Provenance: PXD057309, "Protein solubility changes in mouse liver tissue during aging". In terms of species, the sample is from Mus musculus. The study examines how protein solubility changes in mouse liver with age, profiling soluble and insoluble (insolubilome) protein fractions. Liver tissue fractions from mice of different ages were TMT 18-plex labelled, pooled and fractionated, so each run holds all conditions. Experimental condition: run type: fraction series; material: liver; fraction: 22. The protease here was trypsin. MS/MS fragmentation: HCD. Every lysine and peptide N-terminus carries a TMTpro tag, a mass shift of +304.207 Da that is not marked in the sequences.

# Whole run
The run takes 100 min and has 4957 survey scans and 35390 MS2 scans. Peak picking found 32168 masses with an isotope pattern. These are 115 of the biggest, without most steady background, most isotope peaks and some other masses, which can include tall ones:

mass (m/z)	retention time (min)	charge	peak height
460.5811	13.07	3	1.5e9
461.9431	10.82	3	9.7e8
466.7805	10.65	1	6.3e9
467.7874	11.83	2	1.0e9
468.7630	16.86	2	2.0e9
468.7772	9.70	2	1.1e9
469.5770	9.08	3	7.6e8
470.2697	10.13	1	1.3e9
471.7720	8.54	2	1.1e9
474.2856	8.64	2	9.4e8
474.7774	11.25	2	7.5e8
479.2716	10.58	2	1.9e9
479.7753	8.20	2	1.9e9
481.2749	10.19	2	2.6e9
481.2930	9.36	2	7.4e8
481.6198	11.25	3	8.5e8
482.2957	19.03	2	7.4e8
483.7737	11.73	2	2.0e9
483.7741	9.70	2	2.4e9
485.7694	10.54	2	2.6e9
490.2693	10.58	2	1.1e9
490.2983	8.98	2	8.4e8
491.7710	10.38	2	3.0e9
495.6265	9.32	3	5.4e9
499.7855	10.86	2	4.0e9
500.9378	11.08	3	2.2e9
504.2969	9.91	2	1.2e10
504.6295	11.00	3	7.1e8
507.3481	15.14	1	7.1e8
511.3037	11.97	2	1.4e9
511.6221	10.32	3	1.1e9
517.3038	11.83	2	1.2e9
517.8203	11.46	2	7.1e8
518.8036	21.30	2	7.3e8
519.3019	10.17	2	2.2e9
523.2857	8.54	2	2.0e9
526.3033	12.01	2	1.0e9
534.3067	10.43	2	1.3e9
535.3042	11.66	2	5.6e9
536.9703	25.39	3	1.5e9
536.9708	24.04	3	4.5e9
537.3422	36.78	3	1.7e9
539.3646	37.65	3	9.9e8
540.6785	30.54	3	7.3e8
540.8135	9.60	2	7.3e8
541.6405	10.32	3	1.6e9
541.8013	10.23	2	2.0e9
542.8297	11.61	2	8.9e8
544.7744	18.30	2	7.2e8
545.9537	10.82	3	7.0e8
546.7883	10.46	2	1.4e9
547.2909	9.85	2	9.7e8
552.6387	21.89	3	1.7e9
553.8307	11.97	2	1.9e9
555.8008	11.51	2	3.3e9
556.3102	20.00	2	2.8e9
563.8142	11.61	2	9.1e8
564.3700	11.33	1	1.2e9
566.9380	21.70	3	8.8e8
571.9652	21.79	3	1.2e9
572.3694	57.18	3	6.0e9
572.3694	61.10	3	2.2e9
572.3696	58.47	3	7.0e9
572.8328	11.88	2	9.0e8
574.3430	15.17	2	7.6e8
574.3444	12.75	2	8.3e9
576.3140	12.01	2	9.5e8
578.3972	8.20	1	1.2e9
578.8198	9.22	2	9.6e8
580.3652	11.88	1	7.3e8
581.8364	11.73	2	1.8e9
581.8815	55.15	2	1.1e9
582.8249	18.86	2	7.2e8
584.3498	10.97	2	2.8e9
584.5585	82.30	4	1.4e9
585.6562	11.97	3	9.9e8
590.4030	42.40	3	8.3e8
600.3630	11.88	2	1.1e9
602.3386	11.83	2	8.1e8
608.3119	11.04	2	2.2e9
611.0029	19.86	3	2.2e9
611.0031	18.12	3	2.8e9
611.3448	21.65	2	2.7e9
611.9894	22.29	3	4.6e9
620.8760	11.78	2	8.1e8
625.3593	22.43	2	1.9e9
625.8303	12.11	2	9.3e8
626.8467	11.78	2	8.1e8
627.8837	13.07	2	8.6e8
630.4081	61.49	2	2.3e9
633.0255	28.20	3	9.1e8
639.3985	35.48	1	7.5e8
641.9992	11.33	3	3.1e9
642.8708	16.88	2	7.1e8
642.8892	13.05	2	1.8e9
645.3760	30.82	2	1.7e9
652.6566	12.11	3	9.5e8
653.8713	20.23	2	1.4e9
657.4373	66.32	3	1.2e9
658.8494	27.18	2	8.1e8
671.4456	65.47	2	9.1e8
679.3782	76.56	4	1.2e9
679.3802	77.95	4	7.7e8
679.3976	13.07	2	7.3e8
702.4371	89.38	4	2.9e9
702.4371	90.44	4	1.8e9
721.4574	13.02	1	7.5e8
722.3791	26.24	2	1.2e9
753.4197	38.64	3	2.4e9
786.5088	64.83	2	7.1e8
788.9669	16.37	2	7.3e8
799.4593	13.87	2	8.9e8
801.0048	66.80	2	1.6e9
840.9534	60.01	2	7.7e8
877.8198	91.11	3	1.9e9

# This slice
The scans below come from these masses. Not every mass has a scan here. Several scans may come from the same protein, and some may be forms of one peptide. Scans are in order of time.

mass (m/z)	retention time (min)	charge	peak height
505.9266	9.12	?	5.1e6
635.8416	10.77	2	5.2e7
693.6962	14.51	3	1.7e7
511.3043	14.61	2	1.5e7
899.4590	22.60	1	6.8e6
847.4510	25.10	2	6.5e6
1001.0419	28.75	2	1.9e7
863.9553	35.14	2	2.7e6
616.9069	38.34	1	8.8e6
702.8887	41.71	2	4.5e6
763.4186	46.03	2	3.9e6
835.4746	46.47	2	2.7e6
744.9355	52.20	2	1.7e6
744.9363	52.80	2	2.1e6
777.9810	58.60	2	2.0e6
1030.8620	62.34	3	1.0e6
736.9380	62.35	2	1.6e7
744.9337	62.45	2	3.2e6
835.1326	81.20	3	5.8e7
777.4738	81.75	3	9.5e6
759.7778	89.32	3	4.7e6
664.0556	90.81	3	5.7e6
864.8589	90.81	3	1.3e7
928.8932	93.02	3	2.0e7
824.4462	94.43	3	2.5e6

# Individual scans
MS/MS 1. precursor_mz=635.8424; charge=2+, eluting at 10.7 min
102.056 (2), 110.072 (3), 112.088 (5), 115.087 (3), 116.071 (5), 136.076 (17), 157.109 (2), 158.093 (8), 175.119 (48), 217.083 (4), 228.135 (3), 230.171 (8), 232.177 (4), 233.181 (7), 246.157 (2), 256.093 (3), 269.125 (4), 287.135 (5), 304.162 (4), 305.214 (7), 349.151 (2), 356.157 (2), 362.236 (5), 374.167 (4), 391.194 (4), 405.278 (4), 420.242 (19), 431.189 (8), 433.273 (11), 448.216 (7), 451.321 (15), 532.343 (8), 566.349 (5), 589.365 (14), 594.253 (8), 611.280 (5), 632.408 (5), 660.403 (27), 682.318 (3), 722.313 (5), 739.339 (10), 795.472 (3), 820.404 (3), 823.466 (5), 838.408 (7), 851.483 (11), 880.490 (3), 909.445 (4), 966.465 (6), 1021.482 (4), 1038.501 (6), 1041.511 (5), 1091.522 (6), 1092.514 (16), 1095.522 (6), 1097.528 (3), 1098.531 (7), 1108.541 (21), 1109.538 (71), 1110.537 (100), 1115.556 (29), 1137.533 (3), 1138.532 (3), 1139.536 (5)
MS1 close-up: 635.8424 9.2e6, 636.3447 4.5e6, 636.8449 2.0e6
Peaks accounted for: 175.119 -> y1 | 304.162 -> y2 | 391.194 -> y3 | 448.216 -> y4 | 611.280 -> y5 | 682.318 -> y6 | 739.339 -> y7 | 838.408 -> y8 | 909.445 -> y9 | 362.236 -> b1 | 433.273 -> b2 | 532.343 -> b3 | 589.365 -> b4 | 660.403 -> b5 | 823.466 -> b6 | 880.490 -> b7 | 157.109 -> y1-H2O | 158.093 -> y1-NH3 | 287.135 -> y2-NH3 | 374.167 -> y3-NH3 | 431.189 -> y4-NH3 | 594.253 -> y5-NH3 | 722.313 -> y7-NH3 | 820.404 -> y8-H2O | 405.278 -> a2 | 632.408 -> a5 | 795.472 -> a6 | 228.135 -> internal AVG | 349.151 -> internal GAYG | 102.056 -> imm E | 112.088 -> imm R-NH3 | 136.076 -> imm Y | 305.214 -> cleaved tag
Candidate: GAVGAYGSER
Confidence: very strong
Competing matches: none
From: Tuftelin-interacting protein 11 (Tfip11, Q9ERA6)

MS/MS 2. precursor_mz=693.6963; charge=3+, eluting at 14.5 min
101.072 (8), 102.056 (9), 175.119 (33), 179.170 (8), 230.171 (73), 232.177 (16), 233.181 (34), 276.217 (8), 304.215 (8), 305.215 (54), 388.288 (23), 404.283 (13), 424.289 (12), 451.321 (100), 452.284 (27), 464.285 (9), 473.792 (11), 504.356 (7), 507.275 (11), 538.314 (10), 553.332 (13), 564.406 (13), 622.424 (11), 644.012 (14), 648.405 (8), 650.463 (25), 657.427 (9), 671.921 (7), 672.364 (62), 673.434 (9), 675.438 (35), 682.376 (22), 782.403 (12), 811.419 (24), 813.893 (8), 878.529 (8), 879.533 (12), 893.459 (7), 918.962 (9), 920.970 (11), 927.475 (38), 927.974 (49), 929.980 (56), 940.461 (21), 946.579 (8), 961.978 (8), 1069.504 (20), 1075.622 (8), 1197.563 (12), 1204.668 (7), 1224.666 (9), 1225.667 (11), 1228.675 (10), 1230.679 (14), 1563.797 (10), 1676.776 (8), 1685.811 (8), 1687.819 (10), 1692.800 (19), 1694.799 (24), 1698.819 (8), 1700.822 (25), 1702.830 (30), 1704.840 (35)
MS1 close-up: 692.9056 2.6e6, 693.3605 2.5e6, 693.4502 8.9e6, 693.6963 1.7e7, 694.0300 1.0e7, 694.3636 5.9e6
Peaks accounted for: 175.119 -> y1 | 304.215 -> y2 2+ | 452.284 -> b1 | 553.332 -> b2 | 682.376 -> b3 | 811.419 -> b4 | 940.461 -> b5 | 1069.504 -> b6 | 1197.563 -> b7 | 946.579 -> y5-CH4SO | 1075.622 -> y6-CH4SO | 1204.668 -> y7-CH4SO | 1563.797 -> y10-CH4SO | 424.289 -> a1 | 672.364 -> p-CH4SO 3+ | 101.072 -> imm Q | 102.056 -> imm E | 305.215 -> cleaved tag
Candidate: FTEEEEQQM(ox)KR
Confidence: very strong
Competing matches: none
From: Proline dehydrogenase 1, mitochondrial (Prodh, Q9WU79)

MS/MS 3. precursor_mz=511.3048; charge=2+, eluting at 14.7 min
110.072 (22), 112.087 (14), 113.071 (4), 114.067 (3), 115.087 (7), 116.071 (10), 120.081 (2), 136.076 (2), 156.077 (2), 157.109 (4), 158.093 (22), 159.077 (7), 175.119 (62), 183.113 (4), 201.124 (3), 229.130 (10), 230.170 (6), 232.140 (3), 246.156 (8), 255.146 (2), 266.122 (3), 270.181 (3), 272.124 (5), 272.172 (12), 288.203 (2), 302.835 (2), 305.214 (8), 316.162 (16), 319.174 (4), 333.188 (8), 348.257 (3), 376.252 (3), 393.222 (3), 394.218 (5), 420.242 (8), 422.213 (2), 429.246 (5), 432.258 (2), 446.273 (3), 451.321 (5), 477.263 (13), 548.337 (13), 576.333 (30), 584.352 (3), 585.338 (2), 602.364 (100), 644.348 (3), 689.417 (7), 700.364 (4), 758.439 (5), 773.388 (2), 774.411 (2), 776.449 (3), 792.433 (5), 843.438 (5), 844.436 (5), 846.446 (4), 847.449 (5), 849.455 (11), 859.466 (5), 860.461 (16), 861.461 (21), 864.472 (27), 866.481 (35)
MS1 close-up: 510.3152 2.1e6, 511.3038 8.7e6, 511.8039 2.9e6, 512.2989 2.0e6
Peaks accounted for: 175.119 -> y1 | 246.156 -> y2 | 333.188 -> y3 | 446.273 -> y4 | 602.364 -> y6 | 420.242 -> b1 | 477.263 -> b2 | 576.333 -> b3 | 689.417 -> b4 | 776.449 -> b5 | 157.109 -> y1-H2O | 158.093 -> y1-NH3 | 229.130 -> y2-NH3 | 316.162 -> y3-NH3 | 429.246 -> y4-NH3 | 584.352 -> y6-H2O | 585.338 -> y6-NH3 | 758.439 -> b5-H2O | 548.337 -> a3 | 159.077 -> internal SA | 183.113 -> internal IS-H2O | 201.124 -> internal IS | 270.181 -> internal GVI | 112.087 -> imm R-NH3 | 305.214 -> cleaved tag
Candidate: DGVISAR
Confidence: very strong
Competing matches: none
From: Proline dehydrogenase 1, mitochondrial (Prodh, Q9WU79)

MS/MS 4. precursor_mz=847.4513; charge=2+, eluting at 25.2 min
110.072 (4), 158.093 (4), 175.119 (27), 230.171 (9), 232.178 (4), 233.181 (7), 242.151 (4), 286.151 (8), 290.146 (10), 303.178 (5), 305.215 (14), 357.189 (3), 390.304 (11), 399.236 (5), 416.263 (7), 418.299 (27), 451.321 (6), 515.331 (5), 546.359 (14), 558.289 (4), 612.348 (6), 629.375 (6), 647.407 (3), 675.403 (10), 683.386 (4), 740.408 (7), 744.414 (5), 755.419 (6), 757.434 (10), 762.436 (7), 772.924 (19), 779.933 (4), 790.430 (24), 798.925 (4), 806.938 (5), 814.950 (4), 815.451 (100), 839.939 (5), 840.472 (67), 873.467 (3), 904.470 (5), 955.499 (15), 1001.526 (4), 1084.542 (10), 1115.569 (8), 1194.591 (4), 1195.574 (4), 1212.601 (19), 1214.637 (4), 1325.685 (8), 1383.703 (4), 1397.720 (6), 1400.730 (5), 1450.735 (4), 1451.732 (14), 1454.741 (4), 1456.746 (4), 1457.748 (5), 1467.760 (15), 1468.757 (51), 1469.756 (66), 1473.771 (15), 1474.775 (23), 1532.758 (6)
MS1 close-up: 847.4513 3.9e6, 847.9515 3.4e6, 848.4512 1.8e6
Peaks accounted for: 175.119 -> y1 | 303.178 -> y2 | 416.263 -> y3 | 515.331 -> y4 | 629.375 -> y5 | 757.434 -> y6 | 904.470 -> y7 | 418.299 -> b1 | 546.359 -> b2 | 675.403 -> b3 | 790.430 -> b4 | 158.093 -> y1-NH3 | 286.151 -> y2-NH3 | 399.236 -> y3-NH3 | 612.348 -> y5-NH3 | 740.408 -> y6-NH3 | 840.472 -> y7-CH4SO | 955.499 -> y8-CH4SO | 1084.542 -> y9-CH4SO | 1212.601 -> y10-CH4SO | 873.467 -> b5-CH4SO | 1001.526 -> b6-CH4SO | 1115.569 -> b7-CH4SO | 1214.637 -> b8-CH4SO | 390.304 -> a1 | 647.407 -> a3 | 762.436 -> a4 | 815.451 -> p-CH4SO 2+ | 305.215 -> cleaved tag
Candidate: LQEDM(ox)QNVLQR
Confidence: very strong
Competing matches: none
From: Acyl-CoA-binding domain-containing protein 5 (Acbd5, Q5XG73)

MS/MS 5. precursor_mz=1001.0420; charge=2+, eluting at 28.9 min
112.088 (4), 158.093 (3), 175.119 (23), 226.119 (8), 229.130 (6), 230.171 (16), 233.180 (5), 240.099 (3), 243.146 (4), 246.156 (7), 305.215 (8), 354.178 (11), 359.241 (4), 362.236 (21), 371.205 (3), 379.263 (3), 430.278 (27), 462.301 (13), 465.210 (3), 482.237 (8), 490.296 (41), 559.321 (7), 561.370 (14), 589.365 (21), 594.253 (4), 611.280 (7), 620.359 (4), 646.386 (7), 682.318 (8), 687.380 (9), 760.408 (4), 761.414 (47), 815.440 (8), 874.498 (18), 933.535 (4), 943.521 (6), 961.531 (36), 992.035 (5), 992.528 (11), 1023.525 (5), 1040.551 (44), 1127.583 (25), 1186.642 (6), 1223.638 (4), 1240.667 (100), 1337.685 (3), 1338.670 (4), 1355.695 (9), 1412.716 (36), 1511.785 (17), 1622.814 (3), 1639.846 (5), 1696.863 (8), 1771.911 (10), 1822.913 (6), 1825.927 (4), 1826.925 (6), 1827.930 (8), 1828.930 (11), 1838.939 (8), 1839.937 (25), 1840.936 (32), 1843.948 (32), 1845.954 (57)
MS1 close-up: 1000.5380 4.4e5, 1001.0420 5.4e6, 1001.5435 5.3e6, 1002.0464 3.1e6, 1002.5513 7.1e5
Peaks accounted for: 175.119 -> y1 | 246.156 -> y2 | 359.241 -> y3 | 430.278 -> y4 | 559.321 -> y5 | 687.380 -> y6 | 815.440 -> y7 | 1040.551 -> y9 | 1127.583 -> y10 | 1240.667 -> y11 | 1355.695 -> y12 | 1412.716 -> y13 | 1511.785 -> y14 | 1639.846 -> y15 | 362.236 -> b1 | 490.296 -> b2 | 589.365 -> b3 | 646.386 -> b4 | 761.414 -> b5 | 874.498 -> b6 | 961.531 -> b7 | 1186.642 -> b9 | 158.093 -> y1-NH3 | 229.130 -> y2-NH3 | 1023.525 -> y9-NH3 | 1223.638 -> y11-NH3 | 1337.685 -> y12-H2O | 1338.670 -> y12-NH3 | 1622.814 -> y15-NH3 | 943.521 -> b7-H2O | 462.301 -> a2 | 561.370 -> a3 | 933.535 -> a7 | 992.035 -> p-H2O 2+ | 992.528 -> p-NH3 2+ | 226.119 -> internal PQ | 354.178 -> internal PQQ | 482.237 -> internal PQQQ | 611.280 -> internal PQQQE | 682.318 -> internal PQQQEA | 112.088 -> imm R-NH3 | 305.215 -> cleaved tag
Candidate: GQVGDLSPQQQEALAR
Confidence: very strong
Competing matches: none
From: SEC14-like protein 4 (Sec14l4, Q8R0F9)

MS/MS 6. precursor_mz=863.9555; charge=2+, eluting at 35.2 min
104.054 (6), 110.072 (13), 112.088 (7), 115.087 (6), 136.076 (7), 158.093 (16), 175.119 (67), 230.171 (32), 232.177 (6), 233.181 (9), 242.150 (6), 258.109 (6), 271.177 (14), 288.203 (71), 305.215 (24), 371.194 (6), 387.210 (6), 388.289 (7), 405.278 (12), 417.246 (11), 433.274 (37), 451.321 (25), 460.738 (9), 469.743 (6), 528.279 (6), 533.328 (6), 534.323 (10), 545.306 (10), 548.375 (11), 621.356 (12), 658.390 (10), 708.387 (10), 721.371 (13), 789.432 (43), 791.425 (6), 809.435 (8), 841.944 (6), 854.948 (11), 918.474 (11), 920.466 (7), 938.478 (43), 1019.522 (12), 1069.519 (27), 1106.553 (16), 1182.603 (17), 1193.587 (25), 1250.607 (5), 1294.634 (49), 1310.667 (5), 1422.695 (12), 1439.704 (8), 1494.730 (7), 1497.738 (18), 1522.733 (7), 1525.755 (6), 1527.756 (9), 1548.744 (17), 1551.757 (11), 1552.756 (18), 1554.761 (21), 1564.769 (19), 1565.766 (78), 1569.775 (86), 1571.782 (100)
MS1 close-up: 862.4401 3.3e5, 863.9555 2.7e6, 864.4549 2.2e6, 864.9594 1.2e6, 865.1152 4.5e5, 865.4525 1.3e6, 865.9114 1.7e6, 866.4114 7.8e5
Peaks accounted for: 175.119 -> y1 | 288.203 -> y2 | 417.246 -> y3 | 545.306 -> y4 | 658.390 -> y5 | 789.432 -> y6 | 918.474 -> y7 | 1019.522 -> y8 | 1106.553 -> y9 | 1193.587 -> y10 | 1294.634 -> y11 | 433.274 -> b1 | 534.323 -> b2 | 621.356 -> b3 | 708.387 -> b4 | 809.435 -> b5 | 938.478 -> b6 | 1069.519 -> b7 | 1182.603 -> b8 | 1310.667 -> b9 | 1439.704 -> b10 | 158.093 -> y1-NH3 | 271.177 -> y2-NH3 | 528.279 -> y4-NH3 | 791.425 -> b5-H2O | 920.466 -> b6-H2O | 405.278 -> a1 | 854.948 -> p-H2O 2+ | 242.150 -> internal LQ | 258.109 -> internal QE | 371.194 -> internal LQE | 104.054 -> imm M | 112.088 -> imm R-NH3 | 305.215 -> cleaved tag
Candidate: QTSSTEMLQEIR
Confidence: very strong
Competing matches: none
From: Ras and Rab interactor 3 (Rin3, P59729)

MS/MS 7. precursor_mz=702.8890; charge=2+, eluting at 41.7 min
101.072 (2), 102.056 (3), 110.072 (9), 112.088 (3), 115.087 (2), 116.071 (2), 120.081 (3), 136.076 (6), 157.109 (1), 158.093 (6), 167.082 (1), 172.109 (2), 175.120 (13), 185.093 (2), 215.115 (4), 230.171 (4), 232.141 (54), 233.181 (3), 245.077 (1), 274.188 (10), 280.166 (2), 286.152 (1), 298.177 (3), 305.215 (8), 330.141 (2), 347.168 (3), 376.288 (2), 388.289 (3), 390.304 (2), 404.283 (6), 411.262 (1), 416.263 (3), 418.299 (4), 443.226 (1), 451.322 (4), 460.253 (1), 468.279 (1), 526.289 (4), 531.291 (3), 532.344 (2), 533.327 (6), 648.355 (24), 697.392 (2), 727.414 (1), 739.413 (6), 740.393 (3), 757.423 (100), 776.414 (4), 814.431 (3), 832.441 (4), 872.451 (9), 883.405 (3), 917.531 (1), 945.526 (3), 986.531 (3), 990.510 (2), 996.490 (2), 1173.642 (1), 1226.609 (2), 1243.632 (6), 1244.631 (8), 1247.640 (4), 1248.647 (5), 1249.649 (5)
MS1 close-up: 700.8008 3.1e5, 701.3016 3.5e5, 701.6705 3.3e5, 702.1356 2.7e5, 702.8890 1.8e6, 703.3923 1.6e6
Peaks accounted for: 175.120 -> y1 | 232.141 -> y2 | 347.168 -> y3 | 460.253 -> y4 | 757.423 -> y7 | 872.451 -> y8 | 418.299 -> b1 | 533.327 -> b2 | 648.355 -> b3 | 832.441 -> b5 | 945.526 -> b6 | 1173.642 -> b8 | 157.109 -> y1-H2O | 158.093 -> y1-NH3 | 215.115 -> y2-NH3 | 330.141 -> y3-NH3 | 443.226 -> y4-NH3 | 739.413 -> y7-H2O | 740.393 -> y7-NH3 | 814.431 -> b5-H2O | 390.304 -> a1 | 917.531 -> a6 | 167.082 -> internal PS-H2O | 185.093 -> internal PS | 280.166 -> internal PSL-H2O | 298.177 -> internal PSL | 411.262 -> internal PSLL | 526.289 -> internal PSLLD | 112.088 -> imm R-NH3 | 305.215 -> cleaved tag
Candidate: LDDPSLLDGR
Confidence: very strong
Competing matches: none
From: Patatin-like phospholipase domain-containing protein 7 (Pnpla7, A2AJ88)
Likely interfering peptide: DNLIDDLQR, 2+, precursor 703.39. Ions: 416.263 -> y3 | 531.291 -> y4 | 986.531 -> y8 | 990.510 -> b6

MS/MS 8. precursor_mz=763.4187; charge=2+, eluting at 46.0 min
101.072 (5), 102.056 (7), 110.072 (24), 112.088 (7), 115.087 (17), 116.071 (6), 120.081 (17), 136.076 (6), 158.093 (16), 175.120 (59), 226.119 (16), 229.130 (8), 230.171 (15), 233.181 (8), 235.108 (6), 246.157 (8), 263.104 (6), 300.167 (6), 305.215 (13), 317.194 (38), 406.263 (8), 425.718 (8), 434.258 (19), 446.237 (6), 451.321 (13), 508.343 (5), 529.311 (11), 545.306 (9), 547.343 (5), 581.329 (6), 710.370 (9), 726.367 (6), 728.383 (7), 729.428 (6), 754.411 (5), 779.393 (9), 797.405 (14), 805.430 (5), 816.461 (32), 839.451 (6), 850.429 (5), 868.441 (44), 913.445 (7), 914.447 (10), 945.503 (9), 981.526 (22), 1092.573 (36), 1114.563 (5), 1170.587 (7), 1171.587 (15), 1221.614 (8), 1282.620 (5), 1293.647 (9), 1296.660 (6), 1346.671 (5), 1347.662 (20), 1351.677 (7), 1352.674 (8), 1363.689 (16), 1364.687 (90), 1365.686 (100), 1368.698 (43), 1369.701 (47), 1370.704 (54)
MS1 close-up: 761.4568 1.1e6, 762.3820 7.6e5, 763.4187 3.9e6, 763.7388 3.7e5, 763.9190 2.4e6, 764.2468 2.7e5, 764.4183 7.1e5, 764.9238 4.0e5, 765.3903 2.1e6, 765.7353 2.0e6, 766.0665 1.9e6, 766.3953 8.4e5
Peaks accounted for: 175.120 -> y1 | 246.157 -> y2 | 317.194 -> y3 | 446.237 -> y4 | 545.306 -> y5 | 729.428 -> y7 | 816.461 -> y8 | 945.503 -> y9 | 1092.573 -> y10 | 434.258 -> b1 | 581.329 -> b2 | 710.370 -> b3 | 797.405 -> b4 | 868.441 -> b5 | 981.526 -> b6 | 158.093 -> y1-NH3 | 229.130 -> y2-NH3 | 300.167 -> y3-NH3 | 779.393 -> b4-H2O | 850.429 -> b5-H2O | 406.263 -> a1 | 754.411 -> p-H2O 2+ | 102.056 -> imm E | 112.088 -> imm R-NH3 | 120.081 -> imm F | 305.215 -> cleaved tag
Candidate: EFESAIVEAAR
Confidence: very strong
Competing matches: none
From: Spliceosome associated factor 3, U4/U6 recycling protein (Sart3, Q9JLI8)

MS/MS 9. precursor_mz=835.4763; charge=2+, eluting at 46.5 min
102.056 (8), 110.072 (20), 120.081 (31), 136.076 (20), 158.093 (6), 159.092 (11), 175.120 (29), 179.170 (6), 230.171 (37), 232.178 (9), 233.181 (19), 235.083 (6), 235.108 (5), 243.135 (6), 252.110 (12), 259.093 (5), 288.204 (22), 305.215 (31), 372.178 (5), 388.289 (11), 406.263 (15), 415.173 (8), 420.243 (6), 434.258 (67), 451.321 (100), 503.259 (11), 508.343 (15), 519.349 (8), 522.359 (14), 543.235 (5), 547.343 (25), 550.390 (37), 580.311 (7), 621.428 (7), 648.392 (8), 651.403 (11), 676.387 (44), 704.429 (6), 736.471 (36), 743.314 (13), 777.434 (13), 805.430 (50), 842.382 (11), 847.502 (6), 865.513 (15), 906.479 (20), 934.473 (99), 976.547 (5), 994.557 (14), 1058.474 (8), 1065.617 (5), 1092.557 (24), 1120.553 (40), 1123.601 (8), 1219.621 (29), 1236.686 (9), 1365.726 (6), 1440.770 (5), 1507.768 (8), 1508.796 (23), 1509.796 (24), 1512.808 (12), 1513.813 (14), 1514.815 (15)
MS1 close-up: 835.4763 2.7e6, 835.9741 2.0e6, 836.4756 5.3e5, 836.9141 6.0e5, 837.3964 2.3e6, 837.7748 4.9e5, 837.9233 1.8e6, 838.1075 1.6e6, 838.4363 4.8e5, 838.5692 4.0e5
Peaks accounted for: 451.321 -> y1 | 550.390 -> y2 | 736.471 -> y3 | 865.513 -> y4 | 994.557 -> y5 | 1123.601 -> y6 | 1236.686 -> y7 | 434.258 -> b1 | 547.343 -> b2 | 676.387 -> b3 | 805.430 -> b4 | 934.473 -> b5 | 1120.553 -> b6 | 1219.621 -> b7 | 847.502 -> y4-H2O | 976.547 -> y5-H2O | 406.263 -> a1 | 519.349 -> a2 | 648.392 -> a3 | 777.434 -> a4 | 906.479 -> a5 | 1092.557 -> a6 | 243.135 -> internal LE | 259.093 -> internal EE | 372.178 -> internal LEE | 102.056 -> imm E | 159.092 -> imm W | 305.215 -> cleaved tag
Candidate: ELEEEWVK
Confidence: very strong
Competing matches: none
From: Cytoskeleton-associated protein 5 (Ckap5, A2AGT5)

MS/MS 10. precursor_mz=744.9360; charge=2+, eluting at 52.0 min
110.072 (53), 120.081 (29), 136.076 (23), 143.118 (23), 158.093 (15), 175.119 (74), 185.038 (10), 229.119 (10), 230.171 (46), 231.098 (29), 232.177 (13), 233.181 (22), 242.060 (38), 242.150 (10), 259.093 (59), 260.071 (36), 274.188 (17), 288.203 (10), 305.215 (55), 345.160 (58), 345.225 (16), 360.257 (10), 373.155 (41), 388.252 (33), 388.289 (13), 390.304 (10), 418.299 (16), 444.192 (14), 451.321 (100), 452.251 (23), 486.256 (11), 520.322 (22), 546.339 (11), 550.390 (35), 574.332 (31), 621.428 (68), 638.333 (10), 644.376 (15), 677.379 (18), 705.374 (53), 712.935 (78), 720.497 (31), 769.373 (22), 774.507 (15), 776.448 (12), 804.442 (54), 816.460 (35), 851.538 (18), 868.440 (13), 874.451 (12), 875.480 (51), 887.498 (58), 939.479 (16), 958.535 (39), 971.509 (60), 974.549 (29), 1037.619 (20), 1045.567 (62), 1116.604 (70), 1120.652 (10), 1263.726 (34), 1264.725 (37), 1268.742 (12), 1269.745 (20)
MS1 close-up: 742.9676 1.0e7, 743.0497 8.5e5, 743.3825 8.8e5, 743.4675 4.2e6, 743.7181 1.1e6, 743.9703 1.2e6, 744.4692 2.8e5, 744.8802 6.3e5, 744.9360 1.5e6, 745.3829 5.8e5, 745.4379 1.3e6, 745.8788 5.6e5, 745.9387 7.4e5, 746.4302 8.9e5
Peaks accounted for: 451.321 -> y1 | 550.390 -> y2 | 621.428 -> y3 | 720.497 -> y4 | 851.538 -> y5 | 1037.619 -> y6 | 452.251 -> b1 | 638.333 -> b2 | 769.373 -> b3 | 868.440 -> b4 | 939.479 -> b5 | 574.332 -> b2-CH4SO | 705.374 -> b3-CH4SO | 804.442 -> b4-CH4SO | 875.480 -> b5-CH4SO | 974.549 -> b6-CH4SO | 712.935 -> p-CH4SO 2+ | 305.215 -> cleaved tag
Candidate: M(ox)WMVAVK
Confidence: very strong
Competing matches: none
From: Acyl-CoA-binding domain-containing protein 5 (Acbd5, Q5XG73)

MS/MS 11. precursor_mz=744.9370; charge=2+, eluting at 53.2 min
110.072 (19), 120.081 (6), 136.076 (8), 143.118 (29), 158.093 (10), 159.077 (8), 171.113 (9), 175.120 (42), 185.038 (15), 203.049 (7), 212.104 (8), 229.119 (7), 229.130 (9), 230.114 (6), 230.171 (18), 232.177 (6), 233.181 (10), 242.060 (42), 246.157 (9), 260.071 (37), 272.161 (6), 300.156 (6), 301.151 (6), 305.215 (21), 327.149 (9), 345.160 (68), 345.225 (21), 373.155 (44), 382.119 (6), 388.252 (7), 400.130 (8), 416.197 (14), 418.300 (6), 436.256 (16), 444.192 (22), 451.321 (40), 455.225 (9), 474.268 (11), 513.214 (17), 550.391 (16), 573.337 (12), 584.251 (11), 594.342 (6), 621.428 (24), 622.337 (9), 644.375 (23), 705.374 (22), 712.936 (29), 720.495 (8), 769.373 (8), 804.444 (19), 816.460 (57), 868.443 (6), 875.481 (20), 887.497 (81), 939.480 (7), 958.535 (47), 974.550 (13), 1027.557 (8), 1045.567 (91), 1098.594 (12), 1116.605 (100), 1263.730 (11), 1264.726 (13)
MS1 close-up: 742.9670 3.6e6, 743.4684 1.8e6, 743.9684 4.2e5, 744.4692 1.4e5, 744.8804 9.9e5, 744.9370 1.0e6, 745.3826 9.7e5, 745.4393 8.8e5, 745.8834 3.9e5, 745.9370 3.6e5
The same precursor as scan 10. A modification may sit on another residue here, which would move the fragments between the two sites. The peaks in common include that scan's b3, b4, b5, y1, y2, y3 and y4.
Peaks accounted for: 451.321 -> y1 | 550.391 -> y2 | 621.428 -> y3 | 720.495 -> y4 | 436.256 -> b1 | 622.337 -> b2 | 769.373 -> b3 | 868.443 -> b4 | 939.480 -> b5 | 705.374 -> b3-CH4SO | 804.444 -> b4-CH4SO | 875.481 -> b5-CH4SO | 974.550 -> b6-CH4SO | 594.342 -> a2 | 712.936 -> p-CH4SO 2+ | 305.215 -> cleaved tag
Candidate: MWM(ox)VAVK
Confidence: strong
Competing matches: none
From: Acyl-CoA-binding domain-containing protein 5 (Acbd5, Q5XG73)

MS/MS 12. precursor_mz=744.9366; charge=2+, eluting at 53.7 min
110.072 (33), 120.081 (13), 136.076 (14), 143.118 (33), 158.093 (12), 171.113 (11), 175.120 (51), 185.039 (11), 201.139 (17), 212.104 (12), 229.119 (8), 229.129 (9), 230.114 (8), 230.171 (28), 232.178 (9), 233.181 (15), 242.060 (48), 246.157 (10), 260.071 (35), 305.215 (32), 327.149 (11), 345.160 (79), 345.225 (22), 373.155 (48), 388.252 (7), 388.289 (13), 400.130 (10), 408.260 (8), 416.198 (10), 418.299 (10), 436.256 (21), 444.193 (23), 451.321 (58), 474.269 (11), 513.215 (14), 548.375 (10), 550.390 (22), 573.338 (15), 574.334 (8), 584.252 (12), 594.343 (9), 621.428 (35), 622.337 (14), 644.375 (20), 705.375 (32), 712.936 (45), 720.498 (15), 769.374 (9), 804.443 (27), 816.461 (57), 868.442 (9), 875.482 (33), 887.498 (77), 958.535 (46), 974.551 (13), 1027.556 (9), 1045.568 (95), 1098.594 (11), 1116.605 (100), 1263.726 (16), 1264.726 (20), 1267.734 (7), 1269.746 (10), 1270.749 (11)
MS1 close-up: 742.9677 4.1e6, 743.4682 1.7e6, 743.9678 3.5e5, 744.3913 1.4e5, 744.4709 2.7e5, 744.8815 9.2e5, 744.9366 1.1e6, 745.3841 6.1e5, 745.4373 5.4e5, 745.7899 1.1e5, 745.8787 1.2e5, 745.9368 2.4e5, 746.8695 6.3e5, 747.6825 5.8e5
Same precursor as scan 11 and at about the same time. The peaks in common include scan 11's b1, b2, b3, b4, y1, y2, y3 and y4.
Peaks accounted for: 451.321 -> y1 | 550.390 -> y2 | 621.428 -> y3 | 720.498 -> y4 | 436.256 -> b1 | 622.337 -> b2 | 769.374 -> b3 | 868.442 -> b4 | 705.375 -> b3-CH4SO | 804.443 -> b4-CH4SO | 875.482 -> b5-CH4SO | 974.551 -> b6-CH4SO | 408.260 -> a1 | 594.343 -> a2 | 712.936 -> p-CH4SO 2+ | 305.215 -> cleaved tag
Candidate: MWM(ox)VAVK
Confidence: strong
Competing matches: none
From: Acyl-CoA-binding domain-containing protein 5 (Acbd5, Q5XG73)

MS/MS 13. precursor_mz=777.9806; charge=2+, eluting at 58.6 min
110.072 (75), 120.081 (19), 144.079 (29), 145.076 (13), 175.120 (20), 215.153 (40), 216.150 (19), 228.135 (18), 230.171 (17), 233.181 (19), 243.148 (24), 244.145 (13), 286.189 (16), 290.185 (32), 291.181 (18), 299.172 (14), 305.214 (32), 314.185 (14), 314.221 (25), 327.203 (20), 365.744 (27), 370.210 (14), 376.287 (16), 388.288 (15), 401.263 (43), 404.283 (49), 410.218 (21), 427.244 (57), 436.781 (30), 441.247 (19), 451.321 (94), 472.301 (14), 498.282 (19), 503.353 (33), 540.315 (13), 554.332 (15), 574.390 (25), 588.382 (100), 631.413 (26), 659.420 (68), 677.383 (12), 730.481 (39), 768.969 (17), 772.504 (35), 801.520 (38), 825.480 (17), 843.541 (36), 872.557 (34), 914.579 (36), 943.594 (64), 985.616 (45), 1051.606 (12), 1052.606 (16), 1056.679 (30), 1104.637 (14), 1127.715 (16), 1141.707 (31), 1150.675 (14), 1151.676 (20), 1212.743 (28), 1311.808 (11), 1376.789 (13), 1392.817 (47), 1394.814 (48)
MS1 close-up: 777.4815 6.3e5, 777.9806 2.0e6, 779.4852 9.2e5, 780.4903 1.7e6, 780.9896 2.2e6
Peaks accounted for: -
Candidate: no confident match

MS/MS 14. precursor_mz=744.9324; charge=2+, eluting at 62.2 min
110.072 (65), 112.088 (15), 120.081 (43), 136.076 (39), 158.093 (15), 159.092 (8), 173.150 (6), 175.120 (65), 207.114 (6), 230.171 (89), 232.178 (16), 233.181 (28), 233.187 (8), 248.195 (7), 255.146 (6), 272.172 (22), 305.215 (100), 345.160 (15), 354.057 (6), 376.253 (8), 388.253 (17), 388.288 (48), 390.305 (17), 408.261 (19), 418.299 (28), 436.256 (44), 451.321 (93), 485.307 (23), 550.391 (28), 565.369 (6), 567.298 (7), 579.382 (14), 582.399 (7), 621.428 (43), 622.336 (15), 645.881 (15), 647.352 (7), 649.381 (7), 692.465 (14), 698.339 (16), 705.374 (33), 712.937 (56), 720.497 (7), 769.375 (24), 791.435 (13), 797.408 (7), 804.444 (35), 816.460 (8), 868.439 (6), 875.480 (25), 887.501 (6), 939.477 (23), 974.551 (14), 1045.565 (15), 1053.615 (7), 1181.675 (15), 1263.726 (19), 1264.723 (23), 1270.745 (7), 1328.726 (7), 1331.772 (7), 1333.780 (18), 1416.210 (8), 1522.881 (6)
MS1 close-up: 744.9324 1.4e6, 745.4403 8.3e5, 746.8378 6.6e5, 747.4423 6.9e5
Same precursor as scan 10, but 10 min later. A modification may sit on another residue here, which would move the fragments between the two sites. The peaks in common include that scan's b3, b4, b5, y1, y2, y3 and y4.
Peaks accounted for: 451.321 -> y1 | 550.391 -> y2 | 621.428 -> y3 | 720.497 -> y4 | 1053.615 -> y6 | 436.256 -> b1 | 622.336 -> b2 | 769.375 -> b3 | 868.439 -> b4 | 939.477 -> b5 | 705.374 -> b3-CH4SO | 804.444 -> b4-CH4SO | 875.480 -> b5-CH4SO | 974.551 -> b6-CH4SO | 408.261 -> a1 | 712.937 -> p-CH4SO 2+ | 159.092 -> imm W | 305.215 -> cleaved tag
Candidate: MWM(ox)VAVK
Confidence: very strong
Competing matches: none
From: Acyl-CoA-binding domain-containing protein 5 (Acbd5, Q5XG73)

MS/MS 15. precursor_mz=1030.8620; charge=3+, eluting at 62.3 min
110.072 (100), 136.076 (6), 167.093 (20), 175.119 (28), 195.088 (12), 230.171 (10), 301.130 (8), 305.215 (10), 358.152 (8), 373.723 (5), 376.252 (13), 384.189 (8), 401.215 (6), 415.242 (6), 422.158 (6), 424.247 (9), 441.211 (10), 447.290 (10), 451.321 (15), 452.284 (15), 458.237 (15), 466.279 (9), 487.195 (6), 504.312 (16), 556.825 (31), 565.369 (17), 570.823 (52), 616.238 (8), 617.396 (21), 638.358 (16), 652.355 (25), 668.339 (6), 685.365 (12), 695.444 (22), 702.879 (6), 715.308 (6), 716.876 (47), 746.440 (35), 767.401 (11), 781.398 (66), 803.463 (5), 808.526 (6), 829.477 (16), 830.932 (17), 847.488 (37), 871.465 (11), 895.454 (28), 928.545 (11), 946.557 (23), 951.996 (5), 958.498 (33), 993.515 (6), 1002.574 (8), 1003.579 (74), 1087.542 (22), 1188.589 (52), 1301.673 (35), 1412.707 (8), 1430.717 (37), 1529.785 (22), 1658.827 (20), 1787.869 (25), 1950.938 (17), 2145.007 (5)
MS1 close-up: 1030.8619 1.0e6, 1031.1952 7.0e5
Peaks accounted for: 175.119 -> y1 | 401.215 -> y3 | 458.237 -> y4 | 685.365 -> y6 | 871.465 -> y8 | 958.498 -> y9 | 1087.542 -> y10 | 1188.589 -> y11 | 1301.673 -> y12 | 1430.717 -> y13 | 1529.785 -> y14 | 1658.827 -> y15 | 1787.869 -> y16 | 1950.938 -> y17 | 2145.007 -> y19 | 376.252 -> b1 | 447.290 -> b2 | 504.312 -> b3 | 617.396 -> b4 | 746.440 -> b5 | 847.488 -> b6 | 946.557 -> b7 | 1003.579 -> b8 | 570.823 -> b9 2+ | 652.355 -> b10 2+ | 716.876 -> b11 2+ | 781.398 -> b12 2+ | 830.932 -> b13 2+ | 895.454 -> b14 2+ | 951.996 -> b15 2+ | 384.189 -> y3-NH3 | 441.211 -> y4-NH3 | 668.339 -> y6-NH3 | 767.401 -> y7-NH3 | 1412.707 -> y13-H2O | 829.477 -> b6-H2O | 928.545 -> b7-H2O | 993.515 -> b16-H2O 2+ | 167.093 -> internal GH-CO | 195.088 -> internal GH | 301.130 -> internal HY | 358.152 -> internal GHY | 422.158 -> internal YEE | 487.195 -> internal GHYE | 110.072 -> imm H | 136.076 -> imm Y | 305.215 -> cleaved tag
Candidate: AAGLETVGHYEEVELTESSVNLGPER
Confidence: very strong
Competing matches: none
From: Ribosomal protein S6 kinase beta-2 (Rps6kb2, Q9Z1M4)

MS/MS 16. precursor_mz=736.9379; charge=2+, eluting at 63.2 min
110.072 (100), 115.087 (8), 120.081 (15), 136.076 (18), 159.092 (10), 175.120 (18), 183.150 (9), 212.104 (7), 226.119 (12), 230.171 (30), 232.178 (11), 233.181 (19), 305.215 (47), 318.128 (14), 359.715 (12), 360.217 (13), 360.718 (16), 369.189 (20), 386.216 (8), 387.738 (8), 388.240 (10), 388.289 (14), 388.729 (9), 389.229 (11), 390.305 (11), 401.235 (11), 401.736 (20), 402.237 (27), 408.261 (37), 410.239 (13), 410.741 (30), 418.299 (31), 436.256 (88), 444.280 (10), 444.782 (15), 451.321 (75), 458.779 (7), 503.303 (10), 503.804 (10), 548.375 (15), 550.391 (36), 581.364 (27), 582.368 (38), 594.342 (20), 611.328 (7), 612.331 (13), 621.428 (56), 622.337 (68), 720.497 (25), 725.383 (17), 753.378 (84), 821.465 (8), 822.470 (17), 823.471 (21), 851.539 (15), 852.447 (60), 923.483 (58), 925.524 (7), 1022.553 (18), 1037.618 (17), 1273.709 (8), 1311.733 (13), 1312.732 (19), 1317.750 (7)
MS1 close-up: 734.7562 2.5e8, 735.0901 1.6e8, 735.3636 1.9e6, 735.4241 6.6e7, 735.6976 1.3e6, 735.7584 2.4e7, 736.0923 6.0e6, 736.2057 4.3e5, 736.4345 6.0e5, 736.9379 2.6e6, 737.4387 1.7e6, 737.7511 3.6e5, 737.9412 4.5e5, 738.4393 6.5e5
Relative to scan 14, the neutral mass is about 15.99 Da lighter. Recurring here: that scan's b1, b2, y1, y2, y3 and y4. Shifted by that mass: scan 14's b3 to 753.378, b4 to 852.447, b5 to 923.483, y6 to 1037.618.
Peaks accounted for: 451.321 -> y1 | 550.391 -> y2 | 621.428 -> y3 | 720.497 -> y4 | 851.539 -> y5 | 1037.618 -> y6 | 436.256 -> b1 | 622.337 -> b2 | 753.378 -> b3 | 852.447 -> b4 | 923.483 -> b5 | 1022.553 -> b6 | 408.261 -> a1 | 594.342 -> a2 | 725.383 -> a3 | 318.128 -> internal WM | 159.092 -> imm W | 305.215 -> cleaved tag
Candidate: MWMVAVK
Confidence: very strong
Competing matches: none
From: Acyl-CoA-binding domain-containing protein 5 (Acbd5, Q5XG73)

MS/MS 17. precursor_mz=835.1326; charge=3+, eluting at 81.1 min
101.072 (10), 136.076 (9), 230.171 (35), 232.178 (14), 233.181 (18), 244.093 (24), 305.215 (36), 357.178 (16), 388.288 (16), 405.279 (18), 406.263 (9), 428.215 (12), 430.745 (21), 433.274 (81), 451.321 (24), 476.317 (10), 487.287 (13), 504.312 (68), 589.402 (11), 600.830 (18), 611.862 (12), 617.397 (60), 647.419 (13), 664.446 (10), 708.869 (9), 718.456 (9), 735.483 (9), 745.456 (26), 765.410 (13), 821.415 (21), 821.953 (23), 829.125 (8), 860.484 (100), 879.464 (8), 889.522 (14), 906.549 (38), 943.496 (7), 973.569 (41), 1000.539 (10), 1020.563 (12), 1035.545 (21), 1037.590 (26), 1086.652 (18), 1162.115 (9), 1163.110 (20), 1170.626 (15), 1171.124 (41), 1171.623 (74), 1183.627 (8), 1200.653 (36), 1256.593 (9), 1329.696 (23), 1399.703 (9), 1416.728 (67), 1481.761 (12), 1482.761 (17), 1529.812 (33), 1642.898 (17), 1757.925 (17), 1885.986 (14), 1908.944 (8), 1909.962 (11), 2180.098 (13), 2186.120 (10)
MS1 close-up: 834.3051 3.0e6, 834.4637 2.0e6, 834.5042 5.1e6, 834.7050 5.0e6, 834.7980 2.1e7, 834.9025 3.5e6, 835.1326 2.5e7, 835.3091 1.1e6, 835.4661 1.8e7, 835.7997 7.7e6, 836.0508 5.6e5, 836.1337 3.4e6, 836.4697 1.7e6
Peaks accounted for: -
Candidate: no reliable match

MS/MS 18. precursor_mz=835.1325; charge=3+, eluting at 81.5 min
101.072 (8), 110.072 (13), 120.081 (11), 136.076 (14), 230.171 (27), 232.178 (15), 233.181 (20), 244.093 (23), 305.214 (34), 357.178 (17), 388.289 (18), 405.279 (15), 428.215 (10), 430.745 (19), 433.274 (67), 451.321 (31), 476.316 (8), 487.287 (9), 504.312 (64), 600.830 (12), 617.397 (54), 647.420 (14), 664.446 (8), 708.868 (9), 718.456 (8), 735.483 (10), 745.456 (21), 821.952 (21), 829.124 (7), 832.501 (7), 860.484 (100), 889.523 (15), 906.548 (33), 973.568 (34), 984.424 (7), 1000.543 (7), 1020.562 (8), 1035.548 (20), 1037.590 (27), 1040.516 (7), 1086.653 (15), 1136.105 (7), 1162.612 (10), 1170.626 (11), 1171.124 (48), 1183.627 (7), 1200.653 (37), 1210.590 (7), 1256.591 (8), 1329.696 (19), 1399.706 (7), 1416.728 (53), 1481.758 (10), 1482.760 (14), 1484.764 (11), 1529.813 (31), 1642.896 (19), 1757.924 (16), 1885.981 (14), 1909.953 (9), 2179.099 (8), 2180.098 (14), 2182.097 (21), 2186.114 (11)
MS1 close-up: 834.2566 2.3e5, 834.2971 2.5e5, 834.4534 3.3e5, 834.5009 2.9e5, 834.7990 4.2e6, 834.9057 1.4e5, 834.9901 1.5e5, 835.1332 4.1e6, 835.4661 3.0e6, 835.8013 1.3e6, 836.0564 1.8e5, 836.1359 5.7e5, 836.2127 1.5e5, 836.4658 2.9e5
Peaks accounted for: -
Candidate: no confident match

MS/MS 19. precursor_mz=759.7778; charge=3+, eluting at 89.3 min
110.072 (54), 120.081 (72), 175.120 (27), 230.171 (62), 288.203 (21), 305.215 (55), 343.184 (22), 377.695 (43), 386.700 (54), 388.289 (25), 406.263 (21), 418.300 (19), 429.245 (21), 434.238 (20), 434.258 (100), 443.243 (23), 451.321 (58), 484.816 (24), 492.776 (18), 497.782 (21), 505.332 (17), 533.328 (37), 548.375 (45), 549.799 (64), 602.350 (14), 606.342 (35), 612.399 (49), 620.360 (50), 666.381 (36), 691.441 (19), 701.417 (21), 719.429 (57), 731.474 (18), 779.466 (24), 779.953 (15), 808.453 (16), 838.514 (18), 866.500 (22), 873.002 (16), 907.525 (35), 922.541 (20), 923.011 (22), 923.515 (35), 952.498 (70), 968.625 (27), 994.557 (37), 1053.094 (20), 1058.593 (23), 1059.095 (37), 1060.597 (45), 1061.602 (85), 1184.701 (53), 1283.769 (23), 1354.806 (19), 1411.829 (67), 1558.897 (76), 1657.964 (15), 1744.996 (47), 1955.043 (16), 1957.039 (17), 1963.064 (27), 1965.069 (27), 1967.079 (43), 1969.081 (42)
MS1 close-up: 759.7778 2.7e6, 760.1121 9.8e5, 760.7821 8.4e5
Peaks accounted for: 451.321 -> y1 | 968.625 -> y5 | 484.816 -> y5 2+ | 1184.701 -> y7 | 1283.769 -> y8 | 1354.806 -> y9 | 1411.829 -> y10 | 1558.897 -> y11 | 779.953 -> y11 2+ | 1657.964 -> y12 | 1744.996 -> y13 | 873.002 -> y13 2+ | 922.541 -> y14 2+ | 434.258 -> b1 | 533.328 -> b2 | 620.360 -> b3 | 719.429 -> b4 | 866.500 -> b5 | 923.515 -> b6 | 994.557 -> b7 | 691.441 -> y3-NH3 | 838.514 -> y4-NH3 | 602.350 -> b3-H2O | 701.417 -> b4-H2O | 406.263 -> a1 | 505.332 -> a2 | 120.081 -> imm F | 305.215 -> cleaved tag
Candidate: EVSVFGAVSELFTRK
Confidence: very strong
Competing matches: none
From: Hydroxymethylglutaryl-CoA lyase, mitochondrial (Hmgcl, P38060)

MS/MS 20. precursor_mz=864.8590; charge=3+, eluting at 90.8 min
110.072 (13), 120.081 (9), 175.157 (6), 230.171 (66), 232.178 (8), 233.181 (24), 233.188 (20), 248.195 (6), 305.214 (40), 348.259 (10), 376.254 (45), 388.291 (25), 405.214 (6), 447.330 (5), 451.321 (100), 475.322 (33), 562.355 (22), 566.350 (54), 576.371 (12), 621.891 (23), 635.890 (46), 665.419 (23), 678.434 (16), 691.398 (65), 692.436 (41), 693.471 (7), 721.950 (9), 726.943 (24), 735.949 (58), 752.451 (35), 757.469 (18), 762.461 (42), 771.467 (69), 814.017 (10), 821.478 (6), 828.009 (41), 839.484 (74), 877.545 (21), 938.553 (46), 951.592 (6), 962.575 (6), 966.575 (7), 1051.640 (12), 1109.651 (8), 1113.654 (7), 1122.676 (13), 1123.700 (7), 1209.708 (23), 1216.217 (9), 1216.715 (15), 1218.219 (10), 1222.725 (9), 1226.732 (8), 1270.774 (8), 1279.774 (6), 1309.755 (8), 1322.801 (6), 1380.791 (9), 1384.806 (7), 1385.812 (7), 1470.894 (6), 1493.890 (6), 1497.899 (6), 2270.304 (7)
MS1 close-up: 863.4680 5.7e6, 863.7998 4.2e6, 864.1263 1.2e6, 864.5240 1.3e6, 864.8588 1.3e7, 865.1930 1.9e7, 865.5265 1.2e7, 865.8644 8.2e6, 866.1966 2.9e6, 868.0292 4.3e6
Peaks accounted for: 451.321 -> y1 | 566.350 -> y2 | 665.419 -> y3 | 752.451 -> y4 | 839.484 -> y5 | 938.553 -> y6 | 1051.640 -> y7 | 1122.676 -> y8 | 1209.708 -> y9 | 1322.801 -> y10 | 951.592 -> y12 2+ | 376.254 -> b1 | 475.322 -> b2 | 576.371 -> b3 | 691.398 -> b4 | 1123.700 -> b5 | 562.355 -> b5 2+ | 1270.774 -> b6 | 635.890 -> b6 2+ | 692.436 -> b7 2+ | 1470.894 -> b8 | 735.949 -> b8 2+ | 771.467 -> b9 2+ | 828.009 -> b10 2+ | 877.545 -> b11 2+ | 821.478 -> y5-H2O | 726.943 -> b8-H2O 2+ | 762.461 -> b9-H2O 2+ | 348.259 -> a1 | 447.330 -> a2 | 693.471 -> internal KFL | 120.081 -> imm F | 305.214 -> cleaved tag
Candidate: AVTDKFLSAIVSSVDK
Confidence: very strong
Competing matches: none
From: Ras GTPase-activating-like protein IQGAP1 (Iqgap1, Q9JKF1)

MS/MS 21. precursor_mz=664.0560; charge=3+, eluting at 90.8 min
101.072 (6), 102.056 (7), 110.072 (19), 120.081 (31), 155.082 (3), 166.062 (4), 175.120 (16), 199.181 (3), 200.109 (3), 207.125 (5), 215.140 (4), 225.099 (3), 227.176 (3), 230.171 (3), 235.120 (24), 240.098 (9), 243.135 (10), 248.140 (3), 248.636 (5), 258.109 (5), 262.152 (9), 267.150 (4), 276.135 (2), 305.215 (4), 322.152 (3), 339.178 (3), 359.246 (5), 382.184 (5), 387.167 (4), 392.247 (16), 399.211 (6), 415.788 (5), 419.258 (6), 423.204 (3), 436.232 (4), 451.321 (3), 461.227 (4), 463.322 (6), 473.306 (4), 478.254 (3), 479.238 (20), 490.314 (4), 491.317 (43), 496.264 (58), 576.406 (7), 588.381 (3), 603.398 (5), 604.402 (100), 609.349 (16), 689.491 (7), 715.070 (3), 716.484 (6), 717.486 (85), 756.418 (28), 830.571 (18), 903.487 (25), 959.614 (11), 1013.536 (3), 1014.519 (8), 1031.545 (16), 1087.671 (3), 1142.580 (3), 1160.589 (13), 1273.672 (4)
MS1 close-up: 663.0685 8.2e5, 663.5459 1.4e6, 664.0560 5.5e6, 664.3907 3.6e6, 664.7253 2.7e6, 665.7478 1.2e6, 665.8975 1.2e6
Peaks accounted for: 175.120 -> y1 | 262.152 -> y2 | 399.211 -> y3 | 200.109 -> y3 2+ | 496.264 -> y4 | 248.636 -> y4 2+ | 609.349 -> y5 | 756.418 -> y6 | 903.487 -> y7 | 1031.545 -> y8 | 1160.589 -> y9 | 1273.672 -> y10 | 392.247 -> b1 | 491.317 -> b2 | 604.402 -> b3 | 717.486 -> b4 | 830.571 -> b5 | 959.614 -> b6 | 1087.671 -> b7 | 382.184 -> y3-NH3 | 478.254 -> y4-H2O | 479.238 -> y4-NH3 | 1013.536 -> y8-H2O | 1014.519 -> y8-NH3 | 1142.580 -> y9-H2O | 473.306 -> b2-H2O | 463.322 -> a2 | 576.406 -> a3 | 689.491 -> a4 | 199.181 -> internal LL-CO | 207.125 -> internal PH-CO | 215.140 -> internal LE-CO | 225.099 -> internal HS | 227.176 -> internal LL | 235.120 -> internal PH | 240.098 -> internal EQ-H2O | 243.135 -> internal LE | 248.140 -> internal QF-CO | 258.109 -> internal EQ | 276.135 -> internal QF | 322.152 -> internal PHS | 423.204 -> internal QFF | 101.072 -> imm Q | 102.056 -> imm E | 110.072 -> imm H | 120.081 -> imm F | 305.215 -> cleaved tag
Candidate: SVLLLEQFFLPHSR
Confidence: very strong
Competing matches: none
From: Peroxisomal sarcosine oxidase (Pipox, Q9D826)

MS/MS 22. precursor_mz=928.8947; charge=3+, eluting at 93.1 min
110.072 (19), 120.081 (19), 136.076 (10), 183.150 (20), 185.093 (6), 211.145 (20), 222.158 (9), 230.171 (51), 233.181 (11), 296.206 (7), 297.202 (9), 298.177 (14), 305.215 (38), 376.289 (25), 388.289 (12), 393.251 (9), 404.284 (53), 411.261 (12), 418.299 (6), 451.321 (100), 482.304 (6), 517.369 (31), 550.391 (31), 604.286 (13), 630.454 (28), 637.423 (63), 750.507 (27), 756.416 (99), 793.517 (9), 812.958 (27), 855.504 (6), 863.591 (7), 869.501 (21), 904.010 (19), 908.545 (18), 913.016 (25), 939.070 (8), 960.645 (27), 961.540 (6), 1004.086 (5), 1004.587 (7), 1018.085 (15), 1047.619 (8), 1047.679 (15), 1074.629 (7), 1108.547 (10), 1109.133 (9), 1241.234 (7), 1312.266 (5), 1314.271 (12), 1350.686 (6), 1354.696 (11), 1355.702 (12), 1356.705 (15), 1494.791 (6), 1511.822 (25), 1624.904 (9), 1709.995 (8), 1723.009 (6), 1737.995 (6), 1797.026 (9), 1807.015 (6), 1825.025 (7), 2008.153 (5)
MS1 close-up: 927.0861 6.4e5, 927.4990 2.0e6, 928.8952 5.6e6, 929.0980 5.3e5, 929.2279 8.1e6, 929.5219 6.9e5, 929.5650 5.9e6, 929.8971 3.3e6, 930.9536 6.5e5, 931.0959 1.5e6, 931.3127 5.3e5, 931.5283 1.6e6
Peaks accounted for: 451.321 -> y1 | 550.391 -> y2 | 637.423 -> y3 | 750.507 -> y4 | 863.591 -> y5 | 960.645 -> y6 | 1047.679 -> y7 | 939.070 -> y14 2+ | 404.284 -> b1 | 517.369 -> b2 | 630.454 -> b3 | 793.517 -> b4 | 908.545 -> b5 | 1511.822 -> b10 | 756.416 -> b10 2+ | 1624.904 -> b11 | 812.958 -> b11 2+ | 1737.995 -> b12 | 869.501 -> b12 2+ | 1825.025 -> b13 | 913.016 -> b13 2+ | 961.540 -> b14 2+ | 1018.085 -> b15 2+ | 1074.629 -> b16 2+ | 1047.619 -> b6-NH3 | 1494.791 -> b10-NH3 | 1807.015 -> b13-H2O | 904.010 -> b13-H2O 2+ | 1109.133 -> b17-H2O 2+ | 376.289 -> a1 | 1709.995 -> a12 | 1797.026 -> a13 | 183.150 -> internal PL-CO | 185.093 -> internal SP | 211.145 -> internal PL | 298.177 -> internal ISP | 411.261 -> internal IISP | 120.081 -> imm F | 136.076 -> imm Y | 305.215 -> cleaved tag
Candidate: VLIYDRFGQDIISPLLSVK
Confidence: very strong
Competing matches: none
From: Sec1 family domain-containing protein 1 (Scfd1, Q8BRF7)

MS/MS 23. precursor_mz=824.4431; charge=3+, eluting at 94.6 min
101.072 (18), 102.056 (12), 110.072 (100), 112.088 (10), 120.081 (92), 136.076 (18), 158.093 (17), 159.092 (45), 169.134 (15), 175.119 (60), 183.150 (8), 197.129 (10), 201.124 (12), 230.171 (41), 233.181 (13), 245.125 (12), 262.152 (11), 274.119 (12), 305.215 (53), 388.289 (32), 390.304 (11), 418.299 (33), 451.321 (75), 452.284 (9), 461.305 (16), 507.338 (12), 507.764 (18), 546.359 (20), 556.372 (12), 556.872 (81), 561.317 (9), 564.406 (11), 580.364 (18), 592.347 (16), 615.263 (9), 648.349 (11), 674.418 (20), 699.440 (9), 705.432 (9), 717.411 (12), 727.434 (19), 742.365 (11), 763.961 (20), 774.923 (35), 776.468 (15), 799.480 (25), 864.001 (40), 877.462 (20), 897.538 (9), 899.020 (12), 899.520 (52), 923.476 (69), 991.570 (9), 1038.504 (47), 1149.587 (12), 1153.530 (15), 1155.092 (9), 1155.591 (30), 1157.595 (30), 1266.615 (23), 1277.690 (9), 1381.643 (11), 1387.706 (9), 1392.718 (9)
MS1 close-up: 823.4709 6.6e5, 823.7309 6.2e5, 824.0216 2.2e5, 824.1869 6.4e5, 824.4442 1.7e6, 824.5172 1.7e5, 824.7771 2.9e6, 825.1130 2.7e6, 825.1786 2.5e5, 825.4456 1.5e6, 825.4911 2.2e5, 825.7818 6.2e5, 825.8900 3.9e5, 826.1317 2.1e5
Peaks accounted for: 175.119 -> y1 | 262.152 -> y2 | 561.317 -> y4 | 648.349 -> y5 | 923.476 -> y7 | 1038.504 -> y8 | 1153.530 -> y9 | 1266.615 -> y10 | 1381.643 -> y11 | 418.299 -> b1 | 546.359 -> b2 | 674.418 -> b3 | 717.411 -> b9 2+ | 774.923 -> b10 2+ | 158.093 -> y1-NH3 | 245.125 -> y2-NH3 | 390.304 -> a1 | 101.072 -> imm Q | 112.088 -> imm R-NH3 | 120.081 -> imm F | 159.092 -> imm W | 305.215 -> cleaved tag
Candidate: LQQFLRDLDDFQSWLSR
Confidence: very strong
Competing matches: none
From: Spectrin beta chain, non-erythrocytic 1 (Sptbn1, Q62261)

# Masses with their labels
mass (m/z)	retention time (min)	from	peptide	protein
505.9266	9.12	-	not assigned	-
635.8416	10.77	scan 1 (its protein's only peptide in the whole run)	GAVGAYGSER	Tfip11 (rests on one peptide)
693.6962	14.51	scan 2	FTEEEEQQM(ox)KR	Prodh
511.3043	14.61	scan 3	DGVISAR	Prodh
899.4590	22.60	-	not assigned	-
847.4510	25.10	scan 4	LQEDM(ox)QNVLQR	Acbd5
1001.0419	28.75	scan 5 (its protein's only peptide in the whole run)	GQVGDLSPQQQEALAR	Sec14l4 (rests on one peptide)
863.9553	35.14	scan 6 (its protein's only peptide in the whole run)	QTSSTEMLQEIR	Rin3 (rests on one peptide)
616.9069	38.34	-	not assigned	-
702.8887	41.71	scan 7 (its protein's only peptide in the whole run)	LDDPSLLDGR	Pnpla7 (rests on one peptide)
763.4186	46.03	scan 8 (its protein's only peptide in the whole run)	EFESAIVEAAR	Sart3 (rests on one peptide)
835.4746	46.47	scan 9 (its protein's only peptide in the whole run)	ELEEEWVK	Ckap5 (rests on one peptide)
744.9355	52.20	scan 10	M(ox)WMVAVK	Acbd5
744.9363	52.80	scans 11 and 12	MWM(ox)VAVK	Acbd5
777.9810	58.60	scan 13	not assigned	-
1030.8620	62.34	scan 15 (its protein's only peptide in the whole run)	AAGLETVGHYEEVELTESSVNLGPER	Rps6kb2 (rests on one peptide)
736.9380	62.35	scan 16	MWMVAVK	Acbd5
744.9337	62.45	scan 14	MWM(ox)VAVK	Acbd5
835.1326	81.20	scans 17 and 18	not assigned	-
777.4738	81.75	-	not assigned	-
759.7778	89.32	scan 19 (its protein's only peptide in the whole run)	EVSVFGAVSELFTRK	Hmgcl (rests on one peptide)
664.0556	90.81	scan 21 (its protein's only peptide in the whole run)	SVLLLEQFFLPHSR	Pipox (rests on one peptide)
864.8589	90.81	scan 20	AVTDKFLSAIVSSVDK	Iqgap1
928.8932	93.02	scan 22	VLIYDRFGQDIISPLLSVK	Scfd1
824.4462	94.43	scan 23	LQQFLRDLDDFQSWLSR	Sptbn1

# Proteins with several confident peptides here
- Scans 2 and 3: 2 peptides of Proline dehydrogenase 1, mitochondrial (Prodh, Q9WU79). These scans cover residues 191-197 and 347-357 of its 599 residues.
- Scans 4, 10, 11, 12, 14 and 16: 2 peptides of Acyl-CoA-binding domain-containing protein 5 (Acbd5, Q5XG73). These scans cover residues 343-349 and 433-443 of its 508 residues.